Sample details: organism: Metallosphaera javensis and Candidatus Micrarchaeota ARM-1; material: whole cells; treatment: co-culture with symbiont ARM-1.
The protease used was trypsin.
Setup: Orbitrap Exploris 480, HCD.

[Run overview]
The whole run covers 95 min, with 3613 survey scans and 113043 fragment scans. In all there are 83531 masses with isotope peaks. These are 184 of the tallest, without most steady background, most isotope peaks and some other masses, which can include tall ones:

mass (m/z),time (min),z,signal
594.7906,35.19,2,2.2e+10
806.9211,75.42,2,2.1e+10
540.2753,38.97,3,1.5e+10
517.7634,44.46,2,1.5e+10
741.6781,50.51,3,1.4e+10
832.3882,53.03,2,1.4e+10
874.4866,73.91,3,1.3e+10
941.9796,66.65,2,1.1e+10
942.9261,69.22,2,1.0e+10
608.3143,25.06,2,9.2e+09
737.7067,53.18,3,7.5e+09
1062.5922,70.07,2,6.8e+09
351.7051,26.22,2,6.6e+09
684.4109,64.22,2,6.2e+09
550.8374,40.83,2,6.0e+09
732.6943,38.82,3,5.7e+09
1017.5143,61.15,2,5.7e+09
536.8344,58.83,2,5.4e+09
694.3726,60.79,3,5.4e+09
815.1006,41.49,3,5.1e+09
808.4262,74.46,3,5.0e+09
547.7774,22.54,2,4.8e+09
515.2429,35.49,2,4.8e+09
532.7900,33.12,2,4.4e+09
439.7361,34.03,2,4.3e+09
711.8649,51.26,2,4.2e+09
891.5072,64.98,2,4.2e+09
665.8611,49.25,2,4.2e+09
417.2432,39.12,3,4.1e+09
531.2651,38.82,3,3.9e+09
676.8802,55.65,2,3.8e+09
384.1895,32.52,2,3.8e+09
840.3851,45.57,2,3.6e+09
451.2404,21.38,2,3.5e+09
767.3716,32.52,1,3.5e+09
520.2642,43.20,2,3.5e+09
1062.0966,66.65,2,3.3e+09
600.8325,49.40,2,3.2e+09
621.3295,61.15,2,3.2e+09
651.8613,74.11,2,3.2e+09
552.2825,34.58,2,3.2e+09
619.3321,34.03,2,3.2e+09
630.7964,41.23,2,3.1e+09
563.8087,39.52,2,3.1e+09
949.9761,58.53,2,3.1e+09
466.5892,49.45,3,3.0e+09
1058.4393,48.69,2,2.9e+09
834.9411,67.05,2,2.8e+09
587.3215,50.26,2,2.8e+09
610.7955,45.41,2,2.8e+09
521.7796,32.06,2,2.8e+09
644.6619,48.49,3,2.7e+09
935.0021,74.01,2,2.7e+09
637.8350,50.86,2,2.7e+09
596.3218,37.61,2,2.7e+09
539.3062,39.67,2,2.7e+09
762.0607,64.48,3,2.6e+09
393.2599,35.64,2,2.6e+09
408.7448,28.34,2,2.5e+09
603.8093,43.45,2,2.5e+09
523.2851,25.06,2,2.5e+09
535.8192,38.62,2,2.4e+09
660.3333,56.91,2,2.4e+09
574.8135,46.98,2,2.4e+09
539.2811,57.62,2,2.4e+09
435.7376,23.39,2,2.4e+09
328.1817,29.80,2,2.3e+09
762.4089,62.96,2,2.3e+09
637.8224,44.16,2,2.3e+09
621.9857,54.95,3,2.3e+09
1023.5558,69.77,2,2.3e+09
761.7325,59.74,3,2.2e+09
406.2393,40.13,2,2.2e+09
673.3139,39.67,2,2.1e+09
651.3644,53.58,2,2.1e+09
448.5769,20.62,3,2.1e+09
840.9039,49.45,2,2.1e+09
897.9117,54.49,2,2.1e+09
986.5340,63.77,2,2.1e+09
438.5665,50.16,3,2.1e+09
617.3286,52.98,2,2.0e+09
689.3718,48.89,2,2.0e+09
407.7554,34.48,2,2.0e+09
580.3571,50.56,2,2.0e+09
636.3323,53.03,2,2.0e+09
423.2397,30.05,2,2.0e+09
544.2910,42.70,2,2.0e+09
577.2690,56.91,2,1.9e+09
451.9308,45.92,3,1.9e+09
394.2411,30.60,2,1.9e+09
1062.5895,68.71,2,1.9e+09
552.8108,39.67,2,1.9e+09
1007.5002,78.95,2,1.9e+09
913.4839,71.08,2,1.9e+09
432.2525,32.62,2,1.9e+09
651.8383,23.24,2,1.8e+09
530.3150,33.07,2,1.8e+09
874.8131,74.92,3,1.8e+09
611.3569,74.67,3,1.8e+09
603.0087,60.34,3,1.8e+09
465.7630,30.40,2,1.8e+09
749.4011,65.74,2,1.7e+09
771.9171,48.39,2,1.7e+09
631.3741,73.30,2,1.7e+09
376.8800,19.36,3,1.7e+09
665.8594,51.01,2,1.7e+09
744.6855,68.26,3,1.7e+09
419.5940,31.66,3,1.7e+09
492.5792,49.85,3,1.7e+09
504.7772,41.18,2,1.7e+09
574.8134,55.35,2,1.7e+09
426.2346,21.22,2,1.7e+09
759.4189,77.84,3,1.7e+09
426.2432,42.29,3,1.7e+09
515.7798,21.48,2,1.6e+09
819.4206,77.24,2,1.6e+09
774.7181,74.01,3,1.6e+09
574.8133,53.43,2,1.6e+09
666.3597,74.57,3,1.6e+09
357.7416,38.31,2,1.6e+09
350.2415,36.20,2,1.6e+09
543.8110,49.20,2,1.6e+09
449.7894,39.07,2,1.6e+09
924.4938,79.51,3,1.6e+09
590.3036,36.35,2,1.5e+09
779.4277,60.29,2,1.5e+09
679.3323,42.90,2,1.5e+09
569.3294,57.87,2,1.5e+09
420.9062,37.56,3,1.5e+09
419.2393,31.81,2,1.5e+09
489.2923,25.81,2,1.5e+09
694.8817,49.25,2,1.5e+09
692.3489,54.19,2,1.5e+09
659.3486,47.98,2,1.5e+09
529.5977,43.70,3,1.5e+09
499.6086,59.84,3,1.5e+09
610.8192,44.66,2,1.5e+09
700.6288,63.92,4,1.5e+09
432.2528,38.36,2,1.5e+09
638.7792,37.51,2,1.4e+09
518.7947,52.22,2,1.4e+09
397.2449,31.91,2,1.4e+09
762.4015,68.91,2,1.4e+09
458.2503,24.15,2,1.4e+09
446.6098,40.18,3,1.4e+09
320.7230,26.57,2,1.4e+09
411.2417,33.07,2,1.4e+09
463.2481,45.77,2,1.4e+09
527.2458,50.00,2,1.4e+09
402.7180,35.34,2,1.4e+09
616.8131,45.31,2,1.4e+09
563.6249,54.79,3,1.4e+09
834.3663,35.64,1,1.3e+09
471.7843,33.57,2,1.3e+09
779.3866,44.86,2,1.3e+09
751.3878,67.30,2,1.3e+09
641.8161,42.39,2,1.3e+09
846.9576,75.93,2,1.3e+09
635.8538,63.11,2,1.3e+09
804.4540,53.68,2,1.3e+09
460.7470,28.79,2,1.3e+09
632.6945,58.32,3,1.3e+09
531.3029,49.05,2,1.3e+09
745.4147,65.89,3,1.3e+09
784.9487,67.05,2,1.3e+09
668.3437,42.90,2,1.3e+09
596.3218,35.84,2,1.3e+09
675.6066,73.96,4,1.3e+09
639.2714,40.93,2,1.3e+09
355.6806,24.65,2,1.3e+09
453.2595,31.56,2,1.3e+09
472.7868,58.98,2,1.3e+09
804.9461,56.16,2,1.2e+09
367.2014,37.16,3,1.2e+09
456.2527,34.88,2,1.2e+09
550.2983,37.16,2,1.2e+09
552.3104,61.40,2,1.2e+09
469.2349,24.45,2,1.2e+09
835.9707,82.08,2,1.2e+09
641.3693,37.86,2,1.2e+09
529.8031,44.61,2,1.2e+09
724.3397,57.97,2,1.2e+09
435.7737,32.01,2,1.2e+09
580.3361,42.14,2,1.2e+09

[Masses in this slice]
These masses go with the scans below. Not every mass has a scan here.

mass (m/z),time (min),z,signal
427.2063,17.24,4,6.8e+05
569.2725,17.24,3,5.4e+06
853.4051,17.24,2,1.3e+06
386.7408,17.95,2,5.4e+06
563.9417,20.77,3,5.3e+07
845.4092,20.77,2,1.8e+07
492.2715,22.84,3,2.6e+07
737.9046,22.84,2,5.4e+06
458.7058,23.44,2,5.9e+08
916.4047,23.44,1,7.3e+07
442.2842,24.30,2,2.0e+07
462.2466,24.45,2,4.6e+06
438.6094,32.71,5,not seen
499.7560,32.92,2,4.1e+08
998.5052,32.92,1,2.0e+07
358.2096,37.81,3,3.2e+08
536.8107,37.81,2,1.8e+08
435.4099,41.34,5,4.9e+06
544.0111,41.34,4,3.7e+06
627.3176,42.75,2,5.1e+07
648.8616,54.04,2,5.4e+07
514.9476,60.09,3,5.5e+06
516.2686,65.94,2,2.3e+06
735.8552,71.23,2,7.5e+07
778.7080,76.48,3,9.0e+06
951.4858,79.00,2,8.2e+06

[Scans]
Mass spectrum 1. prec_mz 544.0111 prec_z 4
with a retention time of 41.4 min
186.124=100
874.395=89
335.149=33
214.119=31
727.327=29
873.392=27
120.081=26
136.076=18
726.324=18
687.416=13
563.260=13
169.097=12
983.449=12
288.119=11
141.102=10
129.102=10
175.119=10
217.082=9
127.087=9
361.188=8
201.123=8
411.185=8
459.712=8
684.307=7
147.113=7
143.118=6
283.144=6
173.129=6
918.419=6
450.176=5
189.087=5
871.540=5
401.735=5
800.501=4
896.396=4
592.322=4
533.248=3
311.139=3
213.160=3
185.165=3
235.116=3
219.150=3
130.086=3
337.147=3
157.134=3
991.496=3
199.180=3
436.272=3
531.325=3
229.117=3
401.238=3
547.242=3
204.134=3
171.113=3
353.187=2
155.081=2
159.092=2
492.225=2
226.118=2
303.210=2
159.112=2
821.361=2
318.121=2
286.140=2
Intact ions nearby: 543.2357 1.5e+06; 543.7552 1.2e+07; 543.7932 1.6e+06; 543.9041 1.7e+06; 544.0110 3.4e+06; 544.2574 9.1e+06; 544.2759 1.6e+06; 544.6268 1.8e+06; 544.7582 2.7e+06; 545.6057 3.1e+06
ID: IDIHGGGMDLVFPHHENER
Assignment confidence: 90%
Fragment assignments:
175.119 → y1
547.242 → y4
684.307 → y5
821.361 → y6
411.185 → y6++
918.419 → y7
459.712 → y7++
533.248 → y8++
229.117 → b2
896.396 → b9
201.123 → a2
120.081 → immonium F

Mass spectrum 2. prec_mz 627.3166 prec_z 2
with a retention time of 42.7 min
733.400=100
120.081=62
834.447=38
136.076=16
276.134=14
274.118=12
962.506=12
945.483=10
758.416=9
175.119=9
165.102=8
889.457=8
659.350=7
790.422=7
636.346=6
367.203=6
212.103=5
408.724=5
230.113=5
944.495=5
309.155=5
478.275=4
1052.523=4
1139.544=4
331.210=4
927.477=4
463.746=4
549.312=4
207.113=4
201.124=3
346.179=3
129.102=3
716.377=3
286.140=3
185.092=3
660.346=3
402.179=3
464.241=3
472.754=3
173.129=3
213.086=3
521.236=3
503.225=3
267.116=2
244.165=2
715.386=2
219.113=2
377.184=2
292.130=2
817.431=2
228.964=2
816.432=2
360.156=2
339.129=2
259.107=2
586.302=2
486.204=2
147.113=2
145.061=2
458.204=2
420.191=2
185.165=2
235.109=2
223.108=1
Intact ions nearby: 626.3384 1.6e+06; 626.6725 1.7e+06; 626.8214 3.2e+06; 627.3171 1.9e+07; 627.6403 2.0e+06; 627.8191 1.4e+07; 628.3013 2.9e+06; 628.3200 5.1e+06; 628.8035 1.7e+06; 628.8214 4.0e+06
ID: LSYMVNELQR with an M+1 precursor
Assignment confidence: 75%
Fragment assignments:
175.119 → y1
659.350 → y5
758.416 → y6
889.457 → y7
1052.523 → y8
1139.544 → y9
201.124 → b2
346.179 → b3-H2O
173.129 → a2
136.076 → immonium Y

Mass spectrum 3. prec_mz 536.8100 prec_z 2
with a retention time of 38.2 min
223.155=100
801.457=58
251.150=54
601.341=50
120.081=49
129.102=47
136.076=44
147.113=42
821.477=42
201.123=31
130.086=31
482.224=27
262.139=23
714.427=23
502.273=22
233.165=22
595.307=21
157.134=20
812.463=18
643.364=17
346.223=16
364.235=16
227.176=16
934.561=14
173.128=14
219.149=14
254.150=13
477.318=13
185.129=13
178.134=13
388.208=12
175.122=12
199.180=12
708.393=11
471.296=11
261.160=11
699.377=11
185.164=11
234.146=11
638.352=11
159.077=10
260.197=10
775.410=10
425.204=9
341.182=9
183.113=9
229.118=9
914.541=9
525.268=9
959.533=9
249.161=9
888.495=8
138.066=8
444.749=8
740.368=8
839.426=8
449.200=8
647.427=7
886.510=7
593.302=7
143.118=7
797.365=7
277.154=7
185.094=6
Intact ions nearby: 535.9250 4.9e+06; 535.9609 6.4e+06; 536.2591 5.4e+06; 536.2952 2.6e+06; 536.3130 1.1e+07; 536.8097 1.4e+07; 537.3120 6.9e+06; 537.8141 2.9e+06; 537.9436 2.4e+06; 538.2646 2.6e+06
ID: IFLNNPNIK
Assignment confidence: 99%
Fragment assignments:
147.113 → y1
260.197 → y2
471.296 → y4
812.463 → y7
959.533 → y8
261.160 → b2
699.377 → b6
129.102 → y1-H2O
130.086 → y1-NH3
233.165 → a2
120.081 → immonium F

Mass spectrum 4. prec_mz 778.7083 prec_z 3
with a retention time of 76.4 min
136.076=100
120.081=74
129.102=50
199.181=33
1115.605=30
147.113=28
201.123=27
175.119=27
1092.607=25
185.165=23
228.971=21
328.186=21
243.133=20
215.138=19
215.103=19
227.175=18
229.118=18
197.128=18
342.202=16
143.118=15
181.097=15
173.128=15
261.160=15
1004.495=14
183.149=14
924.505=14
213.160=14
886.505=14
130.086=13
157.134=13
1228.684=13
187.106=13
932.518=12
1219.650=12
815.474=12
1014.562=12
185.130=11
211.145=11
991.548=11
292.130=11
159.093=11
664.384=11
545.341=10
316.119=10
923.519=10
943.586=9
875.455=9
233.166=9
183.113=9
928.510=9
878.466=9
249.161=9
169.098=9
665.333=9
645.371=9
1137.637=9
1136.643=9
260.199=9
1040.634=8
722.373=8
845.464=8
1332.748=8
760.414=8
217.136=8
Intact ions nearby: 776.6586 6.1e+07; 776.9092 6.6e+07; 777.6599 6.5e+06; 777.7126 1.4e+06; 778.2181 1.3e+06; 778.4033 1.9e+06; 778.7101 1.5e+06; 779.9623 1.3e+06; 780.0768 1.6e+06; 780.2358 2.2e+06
ID: none found

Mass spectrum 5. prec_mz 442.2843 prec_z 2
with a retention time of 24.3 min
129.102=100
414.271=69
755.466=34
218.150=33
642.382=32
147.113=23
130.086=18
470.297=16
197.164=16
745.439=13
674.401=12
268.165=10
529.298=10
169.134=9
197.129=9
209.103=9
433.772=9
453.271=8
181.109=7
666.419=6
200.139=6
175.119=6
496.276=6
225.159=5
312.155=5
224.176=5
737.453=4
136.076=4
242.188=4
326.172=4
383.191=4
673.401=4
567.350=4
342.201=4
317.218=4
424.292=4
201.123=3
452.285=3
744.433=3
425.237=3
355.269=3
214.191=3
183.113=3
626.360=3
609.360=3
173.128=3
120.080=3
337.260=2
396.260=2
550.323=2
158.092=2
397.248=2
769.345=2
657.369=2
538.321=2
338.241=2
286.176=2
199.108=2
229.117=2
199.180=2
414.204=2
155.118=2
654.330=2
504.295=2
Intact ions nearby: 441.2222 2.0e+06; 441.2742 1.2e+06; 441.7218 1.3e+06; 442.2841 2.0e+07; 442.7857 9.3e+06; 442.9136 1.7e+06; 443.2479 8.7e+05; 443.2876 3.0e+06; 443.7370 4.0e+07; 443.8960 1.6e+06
ID: KLLDPVAK
Assignment confidence: 99%
Fragment assignments:
147.113 → y1
218.150 → y2
317.218 → y3
414.271 → y4
529.298 → y5
642.382 → y6
755.466 → y7
242.188 → b2
355.269 → b3
470.297 → b4
567.350 → b5
666.419 → b6
737.453 → b7
129.102 → y1-H2O
130.086 → y1-NH3
200.139 → y2-H2O
201.123 → y2-NH3
396.260 → y4-H2O
397.248 → y4-NH3
224.176 → b2-H2O
225.159 → b2-NH3
337.260 → b3-H2O
338.241 → b3-NH3
452.285 → b4-H2O
453.271 → b4-NH3
550.323 → b5-NH3
214.191 → a2
433.772 → precursor-NH3++
169.134 → int. PV-CO
197.129 → int. PV
229.117 → int. LD
268.165 → int. PVA
312.155 → int. DPV
326.172 → int. LDP
342.201 → int. LLD
383.191 → int. DPVA
425.237 → int. LDPV

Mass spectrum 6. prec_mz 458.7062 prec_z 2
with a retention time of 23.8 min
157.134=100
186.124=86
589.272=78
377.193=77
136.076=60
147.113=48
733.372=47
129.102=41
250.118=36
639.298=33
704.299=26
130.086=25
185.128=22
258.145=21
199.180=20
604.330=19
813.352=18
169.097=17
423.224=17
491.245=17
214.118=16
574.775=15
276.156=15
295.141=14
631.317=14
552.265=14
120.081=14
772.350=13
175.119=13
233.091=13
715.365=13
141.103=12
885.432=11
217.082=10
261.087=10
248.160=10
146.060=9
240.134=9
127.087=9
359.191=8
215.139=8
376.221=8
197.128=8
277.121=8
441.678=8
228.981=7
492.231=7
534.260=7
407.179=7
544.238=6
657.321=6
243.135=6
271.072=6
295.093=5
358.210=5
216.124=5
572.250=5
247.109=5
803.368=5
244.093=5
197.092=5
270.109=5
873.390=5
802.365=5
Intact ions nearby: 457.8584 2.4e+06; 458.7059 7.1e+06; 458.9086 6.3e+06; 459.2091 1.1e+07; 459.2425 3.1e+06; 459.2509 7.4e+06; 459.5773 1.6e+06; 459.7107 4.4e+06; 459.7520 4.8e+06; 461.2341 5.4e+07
ID: NYSEFEK
Assignment confidence: 99%
Fragment assignments:
147.113 → y1
276.156 → y2
423.224 → y3
552.265 → y4
639.298 → y5
802.365 → y6
129.102 → y1-H2O
130.086 → y1-NH3
258.145 → y2-H2O
534.260 → y4-H2O
261.087 → b2-NH3
250.118 → a2
120.081 → immonium F
136.076 → immonium Y

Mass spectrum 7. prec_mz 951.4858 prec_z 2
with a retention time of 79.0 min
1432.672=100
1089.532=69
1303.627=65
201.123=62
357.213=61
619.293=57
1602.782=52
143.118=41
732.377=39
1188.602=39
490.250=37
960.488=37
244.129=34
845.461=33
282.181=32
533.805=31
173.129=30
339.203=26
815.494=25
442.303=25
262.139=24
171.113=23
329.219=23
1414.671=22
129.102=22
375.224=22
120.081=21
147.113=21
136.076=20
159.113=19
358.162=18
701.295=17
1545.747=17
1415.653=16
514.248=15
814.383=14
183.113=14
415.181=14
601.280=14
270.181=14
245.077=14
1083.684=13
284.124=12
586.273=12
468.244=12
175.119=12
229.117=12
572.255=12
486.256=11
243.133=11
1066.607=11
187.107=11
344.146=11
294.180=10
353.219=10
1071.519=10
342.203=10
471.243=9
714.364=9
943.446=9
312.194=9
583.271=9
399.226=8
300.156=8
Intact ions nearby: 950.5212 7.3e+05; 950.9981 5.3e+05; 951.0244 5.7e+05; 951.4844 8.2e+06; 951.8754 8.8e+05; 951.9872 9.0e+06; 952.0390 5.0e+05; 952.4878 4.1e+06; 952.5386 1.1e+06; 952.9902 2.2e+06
ID: LSVGIEDVEDLIEDLDK
Assignment confidence: 99%
Fragment assignments:
147.113 → y1
262.139 → y2
375.224 → y3
490.250 → y4
619.293 → y5
732.377 → y6
845.461 → y7
960.488 → y8
1089.532 → y9
1188.602 → y10
1303.627 → y11
1432.672 → y12
1545.747 → y13
1602.782 → y14
201.123 → b2
357.213 → b4
714.364 → b7
129.102 → y1-H2O
244.129 → y2-H2O
601.280 → y5-H2O
1071.519 → y9-H2O
1415.653 → y12-NH3
183.113 → b2-H2O
282.181 → b3-H2O
339.203 → b4-H2O
173.129 → a2
329.219 → a4
143.118 → int. GI-CO
159.113 → int. SV-CO
171.113 → int. GI
187.107 → int. SV
229.117 → int. VE
243.133 → int. IE
245.077 → int. ED
270.181 → int. VGI
300.156 → int. GIE
342.203 → int. DLI
344.146 → int. EDV
358.162 → int. IED
399.226 → int. VGIE
415.181 → int. GIED
471.243 → int. EDLI

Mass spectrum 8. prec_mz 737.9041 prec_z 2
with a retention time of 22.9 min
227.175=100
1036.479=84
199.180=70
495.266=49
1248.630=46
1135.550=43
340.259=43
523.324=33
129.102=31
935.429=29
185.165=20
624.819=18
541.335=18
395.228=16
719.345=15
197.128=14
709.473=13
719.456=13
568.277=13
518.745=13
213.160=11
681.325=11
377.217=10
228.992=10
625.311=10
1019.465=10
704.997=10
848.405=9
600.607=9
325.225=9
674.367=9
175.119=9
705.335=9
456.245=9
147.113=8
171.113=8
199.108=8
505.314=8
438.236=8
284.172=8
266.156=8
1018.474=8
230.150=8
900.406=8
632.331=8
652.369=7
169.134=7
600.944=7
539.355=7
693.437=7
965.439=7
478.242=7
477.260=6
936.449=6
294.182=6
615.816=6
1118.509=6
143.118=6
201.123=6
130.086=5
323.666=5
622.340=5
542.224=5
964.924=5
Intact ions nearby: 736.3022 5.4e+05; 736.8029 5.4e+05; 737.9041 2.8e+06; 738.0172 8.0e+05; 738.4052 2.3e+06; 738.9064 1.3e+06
ID: LILVTSESHPNHK
Assignment confidence: 99%
Fragment assignments:
147.113 → y1
284.172 → y2
495.266 → y4
632.331 → y5
848.405 → y7
935.429 → y8
1036.479 → y9
518.745 → y9++
1135.550 → y10
568.277 → y10++
1248.630 → y11
624.819 → y11++
227.175 → b2
340.259 → b3
129.102 → y1-H2O
130.086 → y1-NH3
477.260 → y4-H2O
478.242 → y4-NH3
1018.474 → y9-H2O
1118.509 → y10-NH3
615.816 → y11-H2O++
199.180 → a2
185.165 → int. LV-CO
201.123 → int. VT
213.160 → int. LV

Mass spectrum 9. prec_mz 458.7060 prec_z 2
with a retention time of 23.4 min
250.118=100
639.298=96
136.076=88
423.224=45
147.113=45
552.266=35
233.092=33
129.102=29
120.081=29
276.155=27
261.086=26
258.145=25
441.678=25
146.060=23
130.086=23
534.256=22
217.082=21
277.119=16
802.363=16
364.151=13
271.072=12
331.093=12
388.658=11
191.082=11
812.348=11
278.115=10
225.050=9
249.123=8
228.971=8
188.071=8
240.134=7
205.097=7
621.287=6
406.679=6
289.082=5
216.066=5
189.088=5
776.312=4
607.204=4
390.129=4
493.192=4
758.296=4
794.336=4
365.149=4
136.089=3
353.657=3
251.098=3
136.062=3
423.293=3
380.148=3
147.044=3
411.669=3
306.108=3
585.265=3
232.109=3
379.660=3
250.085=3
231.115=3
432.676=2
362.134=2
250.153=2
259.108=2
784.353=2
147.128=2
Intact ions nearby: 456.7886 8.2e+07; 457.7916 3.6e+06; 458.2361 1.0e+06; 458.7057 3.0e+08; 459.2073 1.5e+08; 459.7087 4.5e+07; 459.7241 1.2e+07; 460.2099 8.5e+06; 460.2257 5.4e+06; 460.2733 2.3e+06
The same precursor as scan 6 and at about the same time. Recurring here: that scan's y1, y2, y3, y4, y5 and y6.
ID: NYSEFEK
Assignment confidence: 99%
Fragment assignments:
147.113 → y1
276.155 → y2
423.224 → y3
552.266 → y4
639.298 → y5
802.363 → y6
278.115 → b2
365.149 → b3
129.102 → y1-H2O
130.086 → y1-NH3
258.145 → y2-H2O
534.256 → y4-H2O
621.287 → y5-H2O
784.353 → y6-H2O
261.086 → b2-NH3
250.118 → a2
189.088 → int. SE-CO
217.082 → int. SE
249.123 → int. EF-CO
259.108 → int. EF-H2O
277.119 → int. EF
362.134 → int. YSE-H2O
364.151 → int. SEF
380.148 → int. YSE
493.192 → int. SEFE
120.081 → immonium F
136.076 → immonium Y

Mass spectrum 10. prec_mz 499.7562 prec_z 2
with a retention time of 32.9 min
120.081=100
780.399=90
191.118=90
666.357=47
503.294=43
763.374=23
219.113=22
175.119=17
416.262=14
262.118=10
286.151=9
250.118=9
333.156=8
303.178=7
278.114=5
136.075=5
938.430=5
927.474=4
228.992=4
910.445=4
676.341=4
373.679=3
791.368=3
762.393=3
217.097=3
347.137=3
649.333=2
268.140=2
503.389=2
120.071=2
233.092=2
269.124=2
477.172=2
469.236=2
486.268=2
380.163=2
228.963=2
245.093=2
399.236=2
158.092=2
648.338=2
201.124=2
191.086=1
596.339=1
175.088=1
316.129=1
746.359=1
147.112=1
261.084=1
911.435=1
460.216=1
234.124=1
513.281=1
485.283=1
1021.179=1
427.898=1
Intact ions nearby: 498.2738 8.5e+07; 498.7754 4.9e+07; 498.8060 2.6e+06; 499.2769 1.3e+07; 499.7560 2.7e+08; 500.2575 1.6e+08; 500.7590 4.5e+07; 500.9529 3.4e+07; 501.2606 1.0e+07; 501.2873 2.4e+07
ID: AFNYSLQR
Assignment confidence: 99%
Fragment assignments:
175.119 → y1
303.178 → y2
416.262 → y3
503.294 → y4
666.357 → y5
780.399 → y6
927.474 → y7
219.113 → b2
333.156 → b3
158.092 → y1-NH3
286.151 → y2-NH3
399.236 → y3-NH3
485.283 → y4-H2O
486.268 → y4-NH3
649.333 → y5-NH3
762.393 → y6-H2O
763.374 → y6-NH3
910.445 → y7-NH3
316.129 → b3-NH3
191.118 → a2
201.124 → int. SL
234.124 → int. FN-CO
250.118 → int. NY-CO
262.118 → int. FN
278.114 → int. NY
120.081 → immonium F
136.075 → immonium Y

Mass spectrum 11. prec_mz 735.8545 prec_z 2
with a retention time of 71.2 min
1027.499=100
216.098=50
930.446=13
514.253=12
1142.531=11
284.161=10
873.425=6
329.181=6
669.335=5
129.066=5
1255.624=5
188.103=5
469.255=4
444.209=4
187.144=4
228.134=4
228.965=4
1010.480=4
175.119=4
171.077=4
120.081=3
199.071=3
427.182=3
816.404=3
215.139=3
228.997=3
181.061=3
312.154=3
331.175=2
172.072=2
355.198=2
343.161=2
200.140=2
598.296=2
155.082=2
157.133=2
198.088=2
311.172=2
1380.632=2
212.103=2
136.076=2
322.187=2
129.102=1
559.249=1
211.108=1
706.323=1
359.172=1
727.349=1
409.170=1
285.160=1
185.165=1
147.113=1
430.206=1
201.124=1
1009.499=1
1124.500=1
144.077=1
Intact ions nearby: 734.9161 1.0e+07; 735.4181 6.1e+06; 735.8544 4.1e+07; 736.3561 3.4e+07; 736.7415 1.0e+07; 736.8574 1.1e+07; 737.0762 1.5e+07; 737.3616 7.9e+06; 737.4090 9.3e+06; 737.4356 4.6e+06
ID: TNLDPGGFAEFFR
Assignment confidence: 99%
Fragment assignments:
175.119 → y1
322.187 → y2
469.255 → y3
598.296 → y4
669.335 → y5
816.404 → y6
930.446 → y8
1027.499 → y9
514.253 → y9++
1142.531 → y10
216.098 → b2
329.181 → b3
444.209 → b4
1010.480 → y9-NH3
198.088 → b2-H2O
199.071 → b2-NH3
311.172 → b3-H2O
312.154 → b3-NH3
427.182 → b4-NH3
188.103 → a2
155.082 → int. PG
200.140 → int. NL-CO
212.103 → int. PGG
228.134 → int. NL
343.161 → int. NLD
359.172 → int. PGGF
430.206 → int. PGGFA
559.249 → int. PGGFAE
120.081 → immonium F

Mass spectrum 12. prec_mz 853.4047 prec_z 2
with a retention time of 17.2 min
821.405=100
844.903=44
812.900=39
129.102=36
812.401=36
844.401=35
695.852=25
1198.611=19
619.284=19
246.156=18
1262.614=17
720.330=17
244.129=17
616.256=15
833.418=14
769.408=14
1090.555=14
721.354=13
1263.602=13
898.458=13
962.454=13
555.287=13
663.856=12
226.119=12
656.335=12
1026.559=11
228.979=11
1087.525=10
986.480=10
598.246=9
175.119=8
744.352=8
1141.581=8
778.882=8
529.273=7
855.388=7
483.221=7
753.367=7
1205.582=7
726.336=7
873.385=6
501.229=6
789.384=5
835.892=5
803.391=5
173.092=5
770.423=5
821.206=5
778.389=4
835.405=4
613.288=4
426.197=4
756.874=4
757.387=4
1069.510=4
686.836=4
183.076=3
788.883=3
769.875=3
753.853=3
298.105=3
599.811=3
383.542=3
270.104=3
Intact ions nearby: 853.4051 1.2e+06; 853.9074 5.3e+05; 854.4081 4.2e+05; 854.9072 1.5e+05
ID: EADKGDKEITPM[+15.9949]EAR
Assignment confidence: 99%
Fragment assignments:
175.119 → y1
246.156 → y2
619.284 → y5
720.330 → y6
833.418 → y7
962.454 → y8
1090.555 → y9
1205.582 → y10
1262.614 → y11
695.852 → y12++
753.367 → y13++
788.883 → y14++
501.229 → b5
616.256 → b6
744.352 → b7
986.480 → b9
1087.525 → b10
555.287 → y5-CH4SO
656.335 → y6-CH4SO
898.458 → y8-CH4SO
1026.559 → y9-CH4SO
1141.581 → y10-CH4SO
1198.611 → y11-CH4SO
663.856 → y12-CH4SO++
183.076 → b2-H2O
298.105 → b3-H2O
426.197 → b4-H2O
483.221 → b5-H2O
598.246 → b6-H2O
726.336 → b7-H2O
855.388 → b8-H2O
1069.510 → b10-H2O
173.092 → a2
821.405 → precursor-CH4SO++
844.401 → precursor-H2O++
244.129 → int. DK
789.384 → y14++ M+1
844.903 → precursor-H2O++ M+1

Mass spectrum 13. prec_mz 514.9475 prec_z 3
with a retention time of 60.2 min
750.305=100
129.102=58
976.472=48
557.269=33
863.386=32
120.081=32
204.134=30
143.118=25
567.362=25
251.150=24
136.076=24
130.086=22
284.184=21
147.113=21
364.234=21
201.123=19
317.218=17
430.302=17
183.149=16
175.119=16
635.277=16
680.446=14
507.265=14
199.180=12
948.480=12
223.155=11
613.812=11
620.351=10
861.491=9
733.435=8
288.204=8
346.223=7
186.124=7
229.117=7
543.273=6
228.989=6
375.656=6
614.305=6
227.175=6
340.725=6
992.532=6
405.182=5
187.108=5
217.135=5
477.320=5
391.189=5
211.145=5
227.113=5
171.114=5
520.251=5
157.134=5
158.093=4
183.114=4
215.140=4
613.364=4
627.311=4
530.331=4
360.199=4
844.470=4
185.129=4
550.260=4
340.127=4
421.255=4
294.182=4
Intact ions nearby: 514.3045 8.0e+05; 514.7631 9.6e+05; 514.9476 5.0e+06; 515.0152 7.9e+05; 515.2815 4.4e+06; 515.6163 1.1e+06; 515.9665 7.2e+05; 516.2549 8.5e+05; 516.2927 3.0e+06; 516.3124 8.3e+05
ID: SREFDDILHLIGK
Assignment confidence: 99%
Fragment assignments:
147.113 → y1
204.134 → y2
317.218 → y3
430.302 → y4
567.362 → y5
284.184 → y5++
680.446 → y6
340.725 → y6++
520.251 → b4
635.277 → b5
750.305 → b6
375.656 → b6++
863.386 → b7
976.472 → b8
557.269 → b9++
613.812 → b10++
129.102 → y1-H2O
130.086 → y1-NH3
186.124 → y2-H2O
187.108 → y2-NH3
227.113 → b2-NH3
948.480 → a8
143.118 → int. IG-CO
171.114 → int. IG
199.180 → int. IL-CO
201.123 → int. DI-CO
223.155 → int. LH-CO
227.175 → int. IL
229.117 → int. DI
251.150 → int. LH
364.234 → int. ILH
421.255 → int. HLIG
477.320 → int. ILHL
120.081 → immonium F

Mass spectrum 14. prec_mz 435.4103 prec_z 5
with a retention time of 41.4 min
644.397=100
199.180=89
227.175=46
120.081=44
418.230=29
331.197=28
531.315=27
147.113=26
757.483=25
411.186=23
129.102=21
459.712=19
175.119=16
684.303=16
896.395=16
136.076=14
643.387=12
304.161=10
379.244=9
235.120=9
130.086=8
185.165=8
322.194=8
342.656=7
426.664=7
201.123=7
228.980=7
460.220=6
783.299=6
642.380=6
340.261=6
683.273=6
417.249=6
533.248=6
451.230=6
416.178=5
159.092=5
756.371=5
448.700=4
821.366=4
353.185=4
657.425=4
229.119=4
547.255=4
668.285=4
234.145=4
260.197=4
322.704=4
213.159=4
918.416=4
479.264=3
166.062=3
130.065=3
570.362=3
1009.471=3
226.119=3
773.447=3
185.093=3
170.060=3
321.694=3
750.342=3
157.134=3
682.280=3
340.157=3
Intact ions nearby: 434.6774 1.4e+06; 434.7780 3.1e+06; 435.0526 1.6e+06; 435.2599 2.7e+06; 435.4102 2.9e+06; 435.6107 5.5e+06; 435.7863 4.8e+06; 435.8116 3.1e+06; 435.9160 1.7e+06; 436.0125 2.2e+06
The same neutral mass as scan 1, at another charge and at about the same time. Shared peaks include that scan's b9, y1, y5, y6, y6++, y7, y7++ and y8++.
ID: IDIHGGGMDLVFPHHENER
Assignment confidence: 99%
Fragment assignments:
175.119 → y1
304.161 → y2
684.303 → y5
342.656 → y5++
821.366 → y6
411.186 → y6++
918.416 → y7
459.712 → y7++
533.248 → y8++
229.119 → b2
479.264 → b4
896.395 → b9
448.700 → b9++
1009.471 → b10
201.123 → a2
120.081 → immonium F

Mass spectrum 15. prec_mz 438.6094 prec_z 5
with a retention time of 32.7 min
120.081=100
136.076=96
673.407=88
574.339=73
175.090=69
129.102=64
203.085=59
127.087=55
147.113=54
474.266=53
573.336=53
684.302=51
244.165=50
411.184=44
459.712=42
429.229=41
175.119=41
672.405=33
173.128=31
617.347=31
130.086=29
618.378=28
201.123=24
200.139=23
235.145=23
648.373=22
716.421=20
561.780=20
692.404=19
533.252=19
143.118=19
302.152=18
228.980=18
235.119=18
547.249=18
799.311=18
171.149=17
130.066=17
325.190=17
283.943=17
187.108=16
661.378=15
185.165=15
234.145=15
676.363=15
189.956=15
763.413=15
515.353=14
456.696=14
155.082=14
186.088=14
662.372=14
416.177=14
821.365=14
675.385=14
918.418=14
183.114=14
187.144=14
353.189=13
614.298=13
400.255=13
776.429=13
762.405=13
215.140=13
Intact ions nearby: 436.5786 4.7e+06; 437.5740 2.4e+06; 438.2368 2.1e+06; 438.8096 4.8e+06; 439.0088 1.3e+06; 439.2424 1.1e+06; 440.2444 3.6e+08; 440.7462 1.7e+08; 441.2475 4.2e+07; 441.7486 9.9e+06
Compared with scan 1, this peptide measures about 16.00 Da heavier. The peaks in common include scan 1's y1, y4, y5, y6, y6++, y7, y7++ and y8++.
ID: IDIHGGGM[+15.9949]DLVFPHHENER
Assignment confidence: 90%
Fragment assignments:
175.119 → y1
547.249 → y4
684.302 → y5
821.365 → y6
411.184 → y6++
918.418 → y7
459.712 → y7++
533.252 → y8++
456.696 → b9++
201.123 → a2
120.081 → immonium F

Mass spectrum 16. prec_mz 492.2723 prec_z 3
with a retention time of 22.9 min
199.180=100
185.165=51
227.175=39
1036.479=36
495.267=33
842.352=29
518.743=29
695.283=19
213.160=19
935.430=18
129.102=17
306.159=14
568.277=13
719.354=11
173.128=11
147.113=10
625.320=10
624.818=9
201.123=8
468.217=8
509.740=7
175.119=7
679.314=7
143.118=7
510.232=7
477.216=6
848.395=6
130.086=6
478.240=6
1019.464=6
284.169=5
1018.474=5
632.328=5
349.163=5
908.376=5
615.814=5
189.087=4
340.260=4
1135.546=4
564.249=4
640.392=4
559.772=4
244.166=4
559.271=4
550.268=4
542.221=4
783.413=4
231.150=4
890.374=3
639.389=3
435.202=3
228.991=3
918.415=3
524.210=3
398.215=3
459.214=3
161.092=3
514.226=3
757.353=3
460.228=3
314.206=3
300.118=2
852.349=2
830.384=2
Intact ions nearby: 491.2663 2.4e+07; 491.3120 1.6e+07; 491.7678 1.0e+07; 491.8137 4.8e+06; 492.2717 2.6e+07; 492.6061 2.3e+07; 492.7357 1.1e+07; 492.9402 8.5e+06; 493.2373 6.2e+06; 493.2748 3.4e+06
The same neutral mass as scan 8, at another charge and at about the same time. Shared peaks include that scan's y5, y7, y8, y9, y9++, y10, y10++ and y11++.
ID: LILVTSESHPNHK
Assignment confidence: 99%
Fragment assignments:
147.113 → y1
284.169 → y2
398.215 → y3
495.267 → y4
632.328 → y5
719.354 → y6
848.395 → y7
935.430 → y8
468.217 → y8++
1036.479 → y9
518.743 → y9++
1135.546 → y10
568.277 → y10++
624.818 → y11++
227.175 → b2
340.260 → b3
129.102 → y1-H2O
130.086 → y1-NH3
478.240 → y4-NH3
830.384 → y7-H2O
918.415 → y8-NH3
459.214 → y8-H2O++
1018.474 → y9-H2O
1019.464 → y9-NH3
509.740 → y9-H2O++
510.232 → y9-NH3++
559.271 → y10-H2O++
615.814 → y11-H2O++
199.180 → a2
161.092 → int. TS-CO
173.128 → int. VT-CO
185.165 → int. LV-CO
189.087 → int. TS
201.123 → int. VT
213.160 → int. LV
314.206 → int. LVT
349.163 → int. HPN
559.772 → y10-H2O++ M+1
625.320 → y11++ M+1

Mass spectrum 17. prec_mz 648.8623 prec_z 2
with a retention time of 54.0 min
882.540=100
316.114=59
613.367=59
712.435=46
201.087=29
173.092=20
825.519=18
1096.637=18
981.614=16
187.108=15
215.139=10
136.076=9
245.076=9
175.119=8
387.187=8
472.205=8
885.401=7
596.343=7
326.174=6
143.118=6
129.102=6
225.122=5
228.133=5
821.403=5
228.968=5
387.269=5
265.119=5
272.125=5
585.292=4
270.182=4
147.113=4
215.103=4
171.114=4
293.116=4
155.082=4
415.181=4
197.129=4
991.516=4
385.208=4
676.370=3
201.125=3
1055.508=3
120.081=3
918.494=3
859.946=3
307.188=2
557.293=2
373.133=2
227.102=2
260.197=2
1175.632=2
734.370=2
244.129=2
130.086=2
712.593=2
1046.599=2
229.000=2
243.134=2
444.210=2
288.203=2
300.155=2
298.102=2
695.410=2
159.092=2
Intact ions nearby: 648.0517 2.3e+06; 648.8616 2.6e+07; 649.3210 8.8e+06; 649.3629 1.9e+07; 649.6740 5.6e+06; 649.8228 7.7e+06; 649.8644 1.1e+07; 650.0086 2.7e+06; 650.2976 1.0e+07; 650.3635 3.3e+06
ID: AEDVGIVPEVIR
Assignment confidence: 99%
Fragment assignments:
175.119 → y1
288.203 → y2
387.269 → y3
613.367 → y5
712.435 → y6
825.519 → y7
882.540 → y8
981.614 → y9
1096.637 → y10
201.087 → b2
316.114 → b3
415.181 → b4
472.205 → b5
585.292 → b6
596.343 → y5-NH3
695.410 → y6-NH3
298.102 → b3-H2O
991.516 → b10-H2O
173.092 → a2
387.187 → a4
444.210 → a5
557.293 → a6
143.118 → int. GI-CO
171.114 → int. GI
187.108 → int. DV-CO
197.129 → int. VP
215.103 → int. DV
227.102 → int. PE
245.076 → int. ED
270.182 → int. VGI
272.125 → int. DVG
326.174 → int. VPE
385.208 → int. DVGI

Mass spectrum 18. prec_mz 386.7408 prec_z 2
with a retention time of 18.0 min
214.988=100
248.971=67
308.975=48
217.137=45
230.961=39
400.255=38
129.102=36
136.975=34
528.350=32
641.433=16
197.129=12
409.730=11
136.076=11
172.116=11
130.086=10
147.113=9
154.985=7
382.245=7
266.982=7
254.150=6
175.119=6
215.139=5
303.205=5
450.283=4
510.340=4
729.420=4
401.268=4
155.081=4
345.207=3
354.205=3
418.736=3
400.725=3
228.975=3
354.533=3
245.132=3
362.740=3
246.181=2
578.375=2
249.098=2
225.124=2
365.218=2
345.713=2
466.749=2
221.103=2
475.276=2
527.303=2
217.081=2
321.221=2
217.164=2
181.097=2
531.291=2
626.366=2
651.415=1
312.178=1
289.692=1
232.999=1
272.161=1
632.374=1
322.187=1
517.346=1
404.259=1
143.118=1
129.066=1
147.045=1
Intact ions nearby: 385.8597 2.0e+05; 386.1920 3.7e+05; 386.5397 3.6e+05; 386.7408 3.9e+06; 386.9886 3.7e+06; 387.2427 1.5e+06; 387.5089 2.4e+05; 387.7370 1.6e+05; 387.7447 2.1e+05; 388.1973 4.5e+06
ID: MIKPGVK
Assignment confidence: 99%
Fragment assignments:
147.113 → y1
246.181 → y2
303.205 → y3
400.255 → y4
528.350 → y5
641.433 → y6
321.221 → y6++
245.132 → b2
527.303 → b5
626.366 → b6
129.102 → y1-H2O
130.086 → y1-NH3
382.245 → y4-H2O
217.137 → a2
254.150 → int. PGV

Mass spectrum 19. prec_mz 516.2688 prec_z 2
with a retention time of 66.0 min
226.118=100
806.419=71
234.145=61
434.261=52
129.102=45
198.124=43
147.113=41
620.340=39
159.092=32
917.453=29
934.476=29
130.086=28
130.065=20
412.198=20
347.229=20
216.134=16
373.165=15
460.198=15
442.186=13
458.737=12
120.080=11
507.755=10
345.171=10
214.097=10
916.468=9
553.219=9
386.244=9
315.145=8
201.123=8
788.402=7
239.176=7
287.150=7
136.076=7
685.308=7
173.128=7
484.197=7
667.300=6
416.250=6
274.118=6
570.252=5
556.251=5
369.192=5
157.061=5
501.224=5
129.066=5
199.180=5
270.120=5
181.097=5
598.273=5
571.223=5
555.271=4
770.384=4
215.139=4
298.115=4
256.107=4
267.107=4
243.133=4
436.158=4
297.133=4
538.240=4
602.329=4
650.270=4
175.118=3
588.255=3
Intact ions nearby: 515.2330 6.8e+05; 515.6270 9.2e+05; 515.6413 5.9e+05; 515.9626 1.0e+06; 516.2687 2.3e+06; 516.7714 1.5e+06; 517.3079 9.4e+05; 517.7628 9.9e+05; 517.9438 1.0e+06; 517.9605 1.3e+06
ID: PQWWSLSK
Assignment confidence: 99%
Fragment assignments:
147.113 → y1
234.145 → y2
347.229 → y3
434.261 → y4
620.340 → y5
806.419 → y6
934.476 → y7
226.118 → b2
412.198 → b3
598.273 → b4
685.308 → b5
129.102 → y1-H2O
130.086 → y1-NH3
216.134 → y2-H2O
416.250 → y4-H2O
602.329 → y5-H2O
788.402 → y6-H2O
916.468 → y7-H2O
917.453 → y7-NH3
458.737 → y7-H2O++
667.300 → b5-H2O
198.124 → a2
507.755 → precursor-NH3++
173.128 → int. SL-CO
201.123 → int. SL
256.107 → int. WS-H2O
274.118 → int. WS
287.150 → int. QW-CO
315.145 → int. QW
345.171 → int. WW-CO
373.165 → int. WW
442.186 → int. WWS-H2O
460.198 → int. WWS
501.224 → int. QWW
588.255 → int. QWWS
159.092 → immonium W

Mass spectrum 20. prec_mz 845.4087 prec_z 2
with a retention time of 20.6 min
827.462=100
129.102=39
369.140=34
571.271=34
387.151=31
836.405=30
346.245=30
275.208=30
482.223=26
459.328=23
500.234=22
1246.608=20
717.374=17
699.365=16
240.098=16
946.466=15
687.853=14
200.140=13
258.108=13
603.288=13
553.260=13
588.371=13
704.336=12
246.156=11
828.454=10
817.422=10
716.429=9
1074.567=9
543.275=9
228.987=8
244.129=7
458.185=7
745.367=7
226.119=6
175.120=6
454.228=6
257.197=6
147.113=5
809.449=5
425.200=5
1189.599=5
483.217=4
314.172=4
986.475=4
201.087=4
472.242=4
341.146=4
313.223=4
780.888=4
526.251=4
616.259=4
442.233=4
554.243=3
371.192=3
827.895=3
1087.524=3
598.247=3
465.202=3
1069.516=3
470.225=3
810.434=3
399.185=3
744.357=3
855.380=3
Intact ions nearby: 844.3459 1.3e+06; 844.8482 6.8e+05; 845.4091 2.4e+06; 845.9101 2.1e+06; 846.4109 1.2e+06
Relative to scan 12, this peptide measures about 15.99 Da lighter. The peaks in common include that scan's b6, b7, b9, b10, y1 and y2. Shifted by that mass: that scan's y5 to 603.288, y6 to 704.336, y7 to 817.422, y8 to 946.466, y9 to 1074.567.
ID: EADKGDKEITPMEAR
Assignment confidence: 99%
Fragment assignments:
175.120 → y1
246.156 → y2
603.288 → y5
704.336 → y6
817.422 → y7
946.466 → y8
1074.567 → y9
1189.599 → y10
1246.608 → y11
687.853 → y12++
745.367 → y13++
780.888 → y14++
201.087 → b2
616.259 → b6
744.357 → b7
986.475 → b9
1087.524 → b10
483.217 → b5-H2O
598.247 → b6-H2O
855.380 → b8-H2O
1069.516 → b10-H2O
836.405 → precursor-H2O++

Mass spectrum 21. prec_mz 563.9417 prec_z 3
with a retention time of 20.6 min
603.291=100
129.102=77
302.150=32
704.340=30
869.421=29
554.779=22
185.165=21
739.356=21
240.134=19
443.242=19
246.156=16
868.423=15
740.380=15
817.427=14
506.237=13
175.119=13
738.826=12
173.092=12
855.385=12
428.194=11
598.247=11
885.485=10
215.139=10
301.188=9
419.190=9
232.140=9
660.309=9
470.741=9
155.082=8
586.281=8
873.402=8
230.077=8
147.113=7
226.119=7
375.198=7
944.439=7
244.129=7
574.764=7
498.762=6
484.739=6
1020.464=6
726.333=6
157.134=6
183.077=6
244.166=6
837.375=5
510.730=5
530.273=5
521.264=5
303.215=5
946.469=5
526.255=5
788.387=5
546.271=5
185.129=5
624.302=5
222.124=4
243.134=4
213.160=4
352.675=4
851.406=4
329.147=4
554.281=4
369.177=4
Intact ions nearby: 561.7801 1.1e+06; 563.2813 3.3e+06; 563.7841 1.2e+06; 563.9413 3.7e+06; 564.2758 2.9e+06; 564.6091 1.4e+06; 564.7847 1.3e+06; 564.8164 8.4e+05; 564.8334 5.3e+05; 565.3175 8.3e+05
Same neutral mass as scan 20, at another charge and at about the same time. Recurring here: that scan's y1, y2, y5, y6, y7 and y8.
ID: EADKGDKEITPMEAR
Assignment confidence: 99%
Fragment assignments:
175.119 → y1
246.156 → y2
375.198 → y3
506.237 → y4
603.291 → y5
302.150 → y5++
704.340 → y6
352.675 → y6++
817.427 → y7
946.469 → y8
873.402 → b8
183.077 → b2-H2O
598.247 → b6-H2O
726.333 → b7-H2O
855.385 → b8-H2O
428.194 → b8-H2O++
484.739 → b9-H2O++
173.092 → a2
215.139 → int. IT
243.134 → int. EI
244.129 → int. DK

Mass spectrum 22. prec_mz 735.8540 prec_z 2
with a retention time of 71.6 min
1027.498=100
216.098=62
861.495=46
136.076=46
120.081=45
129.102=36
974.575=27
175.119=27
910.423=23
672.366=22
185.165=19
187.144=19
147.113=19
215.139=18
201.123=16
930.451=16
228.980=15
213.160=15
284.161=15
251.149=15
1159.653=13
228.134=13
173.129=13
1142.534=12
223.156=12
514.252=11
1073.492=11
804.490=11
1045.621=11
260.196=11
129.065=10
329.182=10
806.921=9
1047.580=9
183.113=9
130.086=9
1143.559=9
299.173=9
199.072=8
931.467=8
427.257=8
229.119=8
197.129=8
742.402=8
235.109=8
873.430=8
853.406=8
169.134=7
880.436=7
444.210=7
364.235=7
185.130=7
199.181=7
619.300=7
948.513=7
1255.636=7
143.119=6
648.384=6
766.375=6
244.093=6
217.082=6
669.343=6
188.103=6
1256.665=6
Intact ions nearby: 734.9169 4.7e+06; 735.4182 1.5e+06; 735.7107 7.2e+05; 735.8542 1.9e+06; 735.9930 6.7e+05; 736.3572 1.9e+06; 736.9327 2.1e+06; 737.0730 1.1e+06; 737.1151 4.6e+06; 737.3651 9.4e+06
The same precursor as scan 11 and at about the same time. Shared peaks include scan 11's b3, b4, y1, y5, y8, y9, y9++ and y10.
ID: TNLDPGGFAEFFR
Assignment confidence: 99%
Fragment assignments:
175.119 → y1
669.343 → y5
873.430 → y7
930.451 → y8
1027.498 → y9
514.252 → y9++
1142.534 → y10
216.098 → b2
329.182 → b3
444.210 → b4
619.300 → y11-H2O++
199.072 → b2-NH3
188.103 → a2
120.081 → immonium F

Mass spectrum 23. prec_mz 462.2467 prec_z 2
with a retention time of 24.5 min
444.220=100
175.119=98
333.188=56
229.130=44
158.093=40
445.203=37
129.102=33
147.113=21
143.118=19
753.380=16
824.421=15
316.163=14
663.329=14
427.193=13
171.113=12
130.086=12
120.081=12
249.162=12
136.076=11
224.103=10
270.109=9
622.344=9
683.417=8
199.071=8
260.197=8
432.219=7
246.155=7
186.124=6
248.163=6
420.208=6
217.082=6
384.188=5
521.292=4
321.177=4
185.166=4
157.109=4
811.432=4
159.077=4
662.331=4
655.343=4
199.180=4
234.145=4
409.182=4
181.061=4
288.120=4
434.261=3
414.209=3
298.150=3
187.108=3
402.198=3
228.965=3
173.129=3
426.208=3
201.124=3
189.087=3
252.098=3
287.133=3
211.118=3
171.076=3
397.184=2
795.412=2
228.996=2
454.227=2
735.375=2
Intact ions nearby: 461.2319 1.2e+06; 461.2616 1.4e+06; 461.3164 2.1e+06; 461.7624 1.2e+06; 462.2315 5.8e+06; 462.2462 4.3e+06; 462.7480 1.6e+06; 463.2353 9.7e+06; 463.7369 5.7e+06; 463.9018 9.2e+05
ID: VAMTSLSSK
Assignment confidence: 99%
Fragment assignments:
147.113 → y1
234.145 → y2
321.177 → y3
434.261 → y4
521.292 → y5
622.344 → y6
753.380 → y7
824.421 → y8
171.113 → b2
129.102 → y1-H2O
130.086 → y1-NH3
735.375 → y7-H2O
143.118 → a2

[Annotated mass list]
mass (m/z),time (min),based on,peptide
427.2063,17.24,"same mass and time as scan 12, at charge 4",EADKGDKEITPM[+15.9949]EAR
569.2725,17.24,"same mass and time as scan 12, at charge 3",EADKGDKEITPM[+15.9949]EAR
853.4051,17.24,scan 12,EADKGDKEITPM[+15.9949]EAR
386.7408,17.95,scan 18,MIKPGVK
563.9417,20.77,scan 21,EADKGDKEITPMEAR
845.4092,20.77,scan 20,EADKGDKEITPMEAR
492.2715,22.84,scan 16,LILVTSESHPNHK
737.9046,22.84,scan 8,LILVTSESHPNHK
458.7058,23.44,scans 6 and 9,NYSEFEK
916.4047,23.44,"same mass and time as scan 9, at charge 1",NYSEFEK
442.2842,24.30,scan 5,KLLDPVAK
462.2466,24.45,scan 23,VAMTSLSSK
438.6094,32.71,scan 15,IDIHGGGM[+15.9949]DLVFPHHENER
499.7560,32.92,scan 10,AFNYSLQR
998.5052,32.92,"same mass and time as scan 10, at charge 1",AFNYSLQR
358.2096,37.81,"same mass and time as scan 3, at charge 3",IFLNNPNIK
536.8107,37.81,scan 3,IFLNNPNIK
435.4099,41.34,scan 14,IDIHGGGMDLVFPHHENER
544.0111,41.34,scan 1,IDIHGGGMDLVFPHHENER
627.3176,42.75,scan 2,LSYMVNELQR with an M+1 precursor (uncertain)
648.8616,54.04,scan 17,AEDVGIVPEVIR
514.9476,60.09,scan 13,SREFDDILHLIGK
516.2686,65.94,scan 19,PQWWSLSK
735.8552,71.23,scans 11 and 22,TNLDPGGFAEFFR
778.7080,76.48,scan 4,unlabelled
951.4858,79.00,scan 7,LSVGIEDVEDLIEDLDK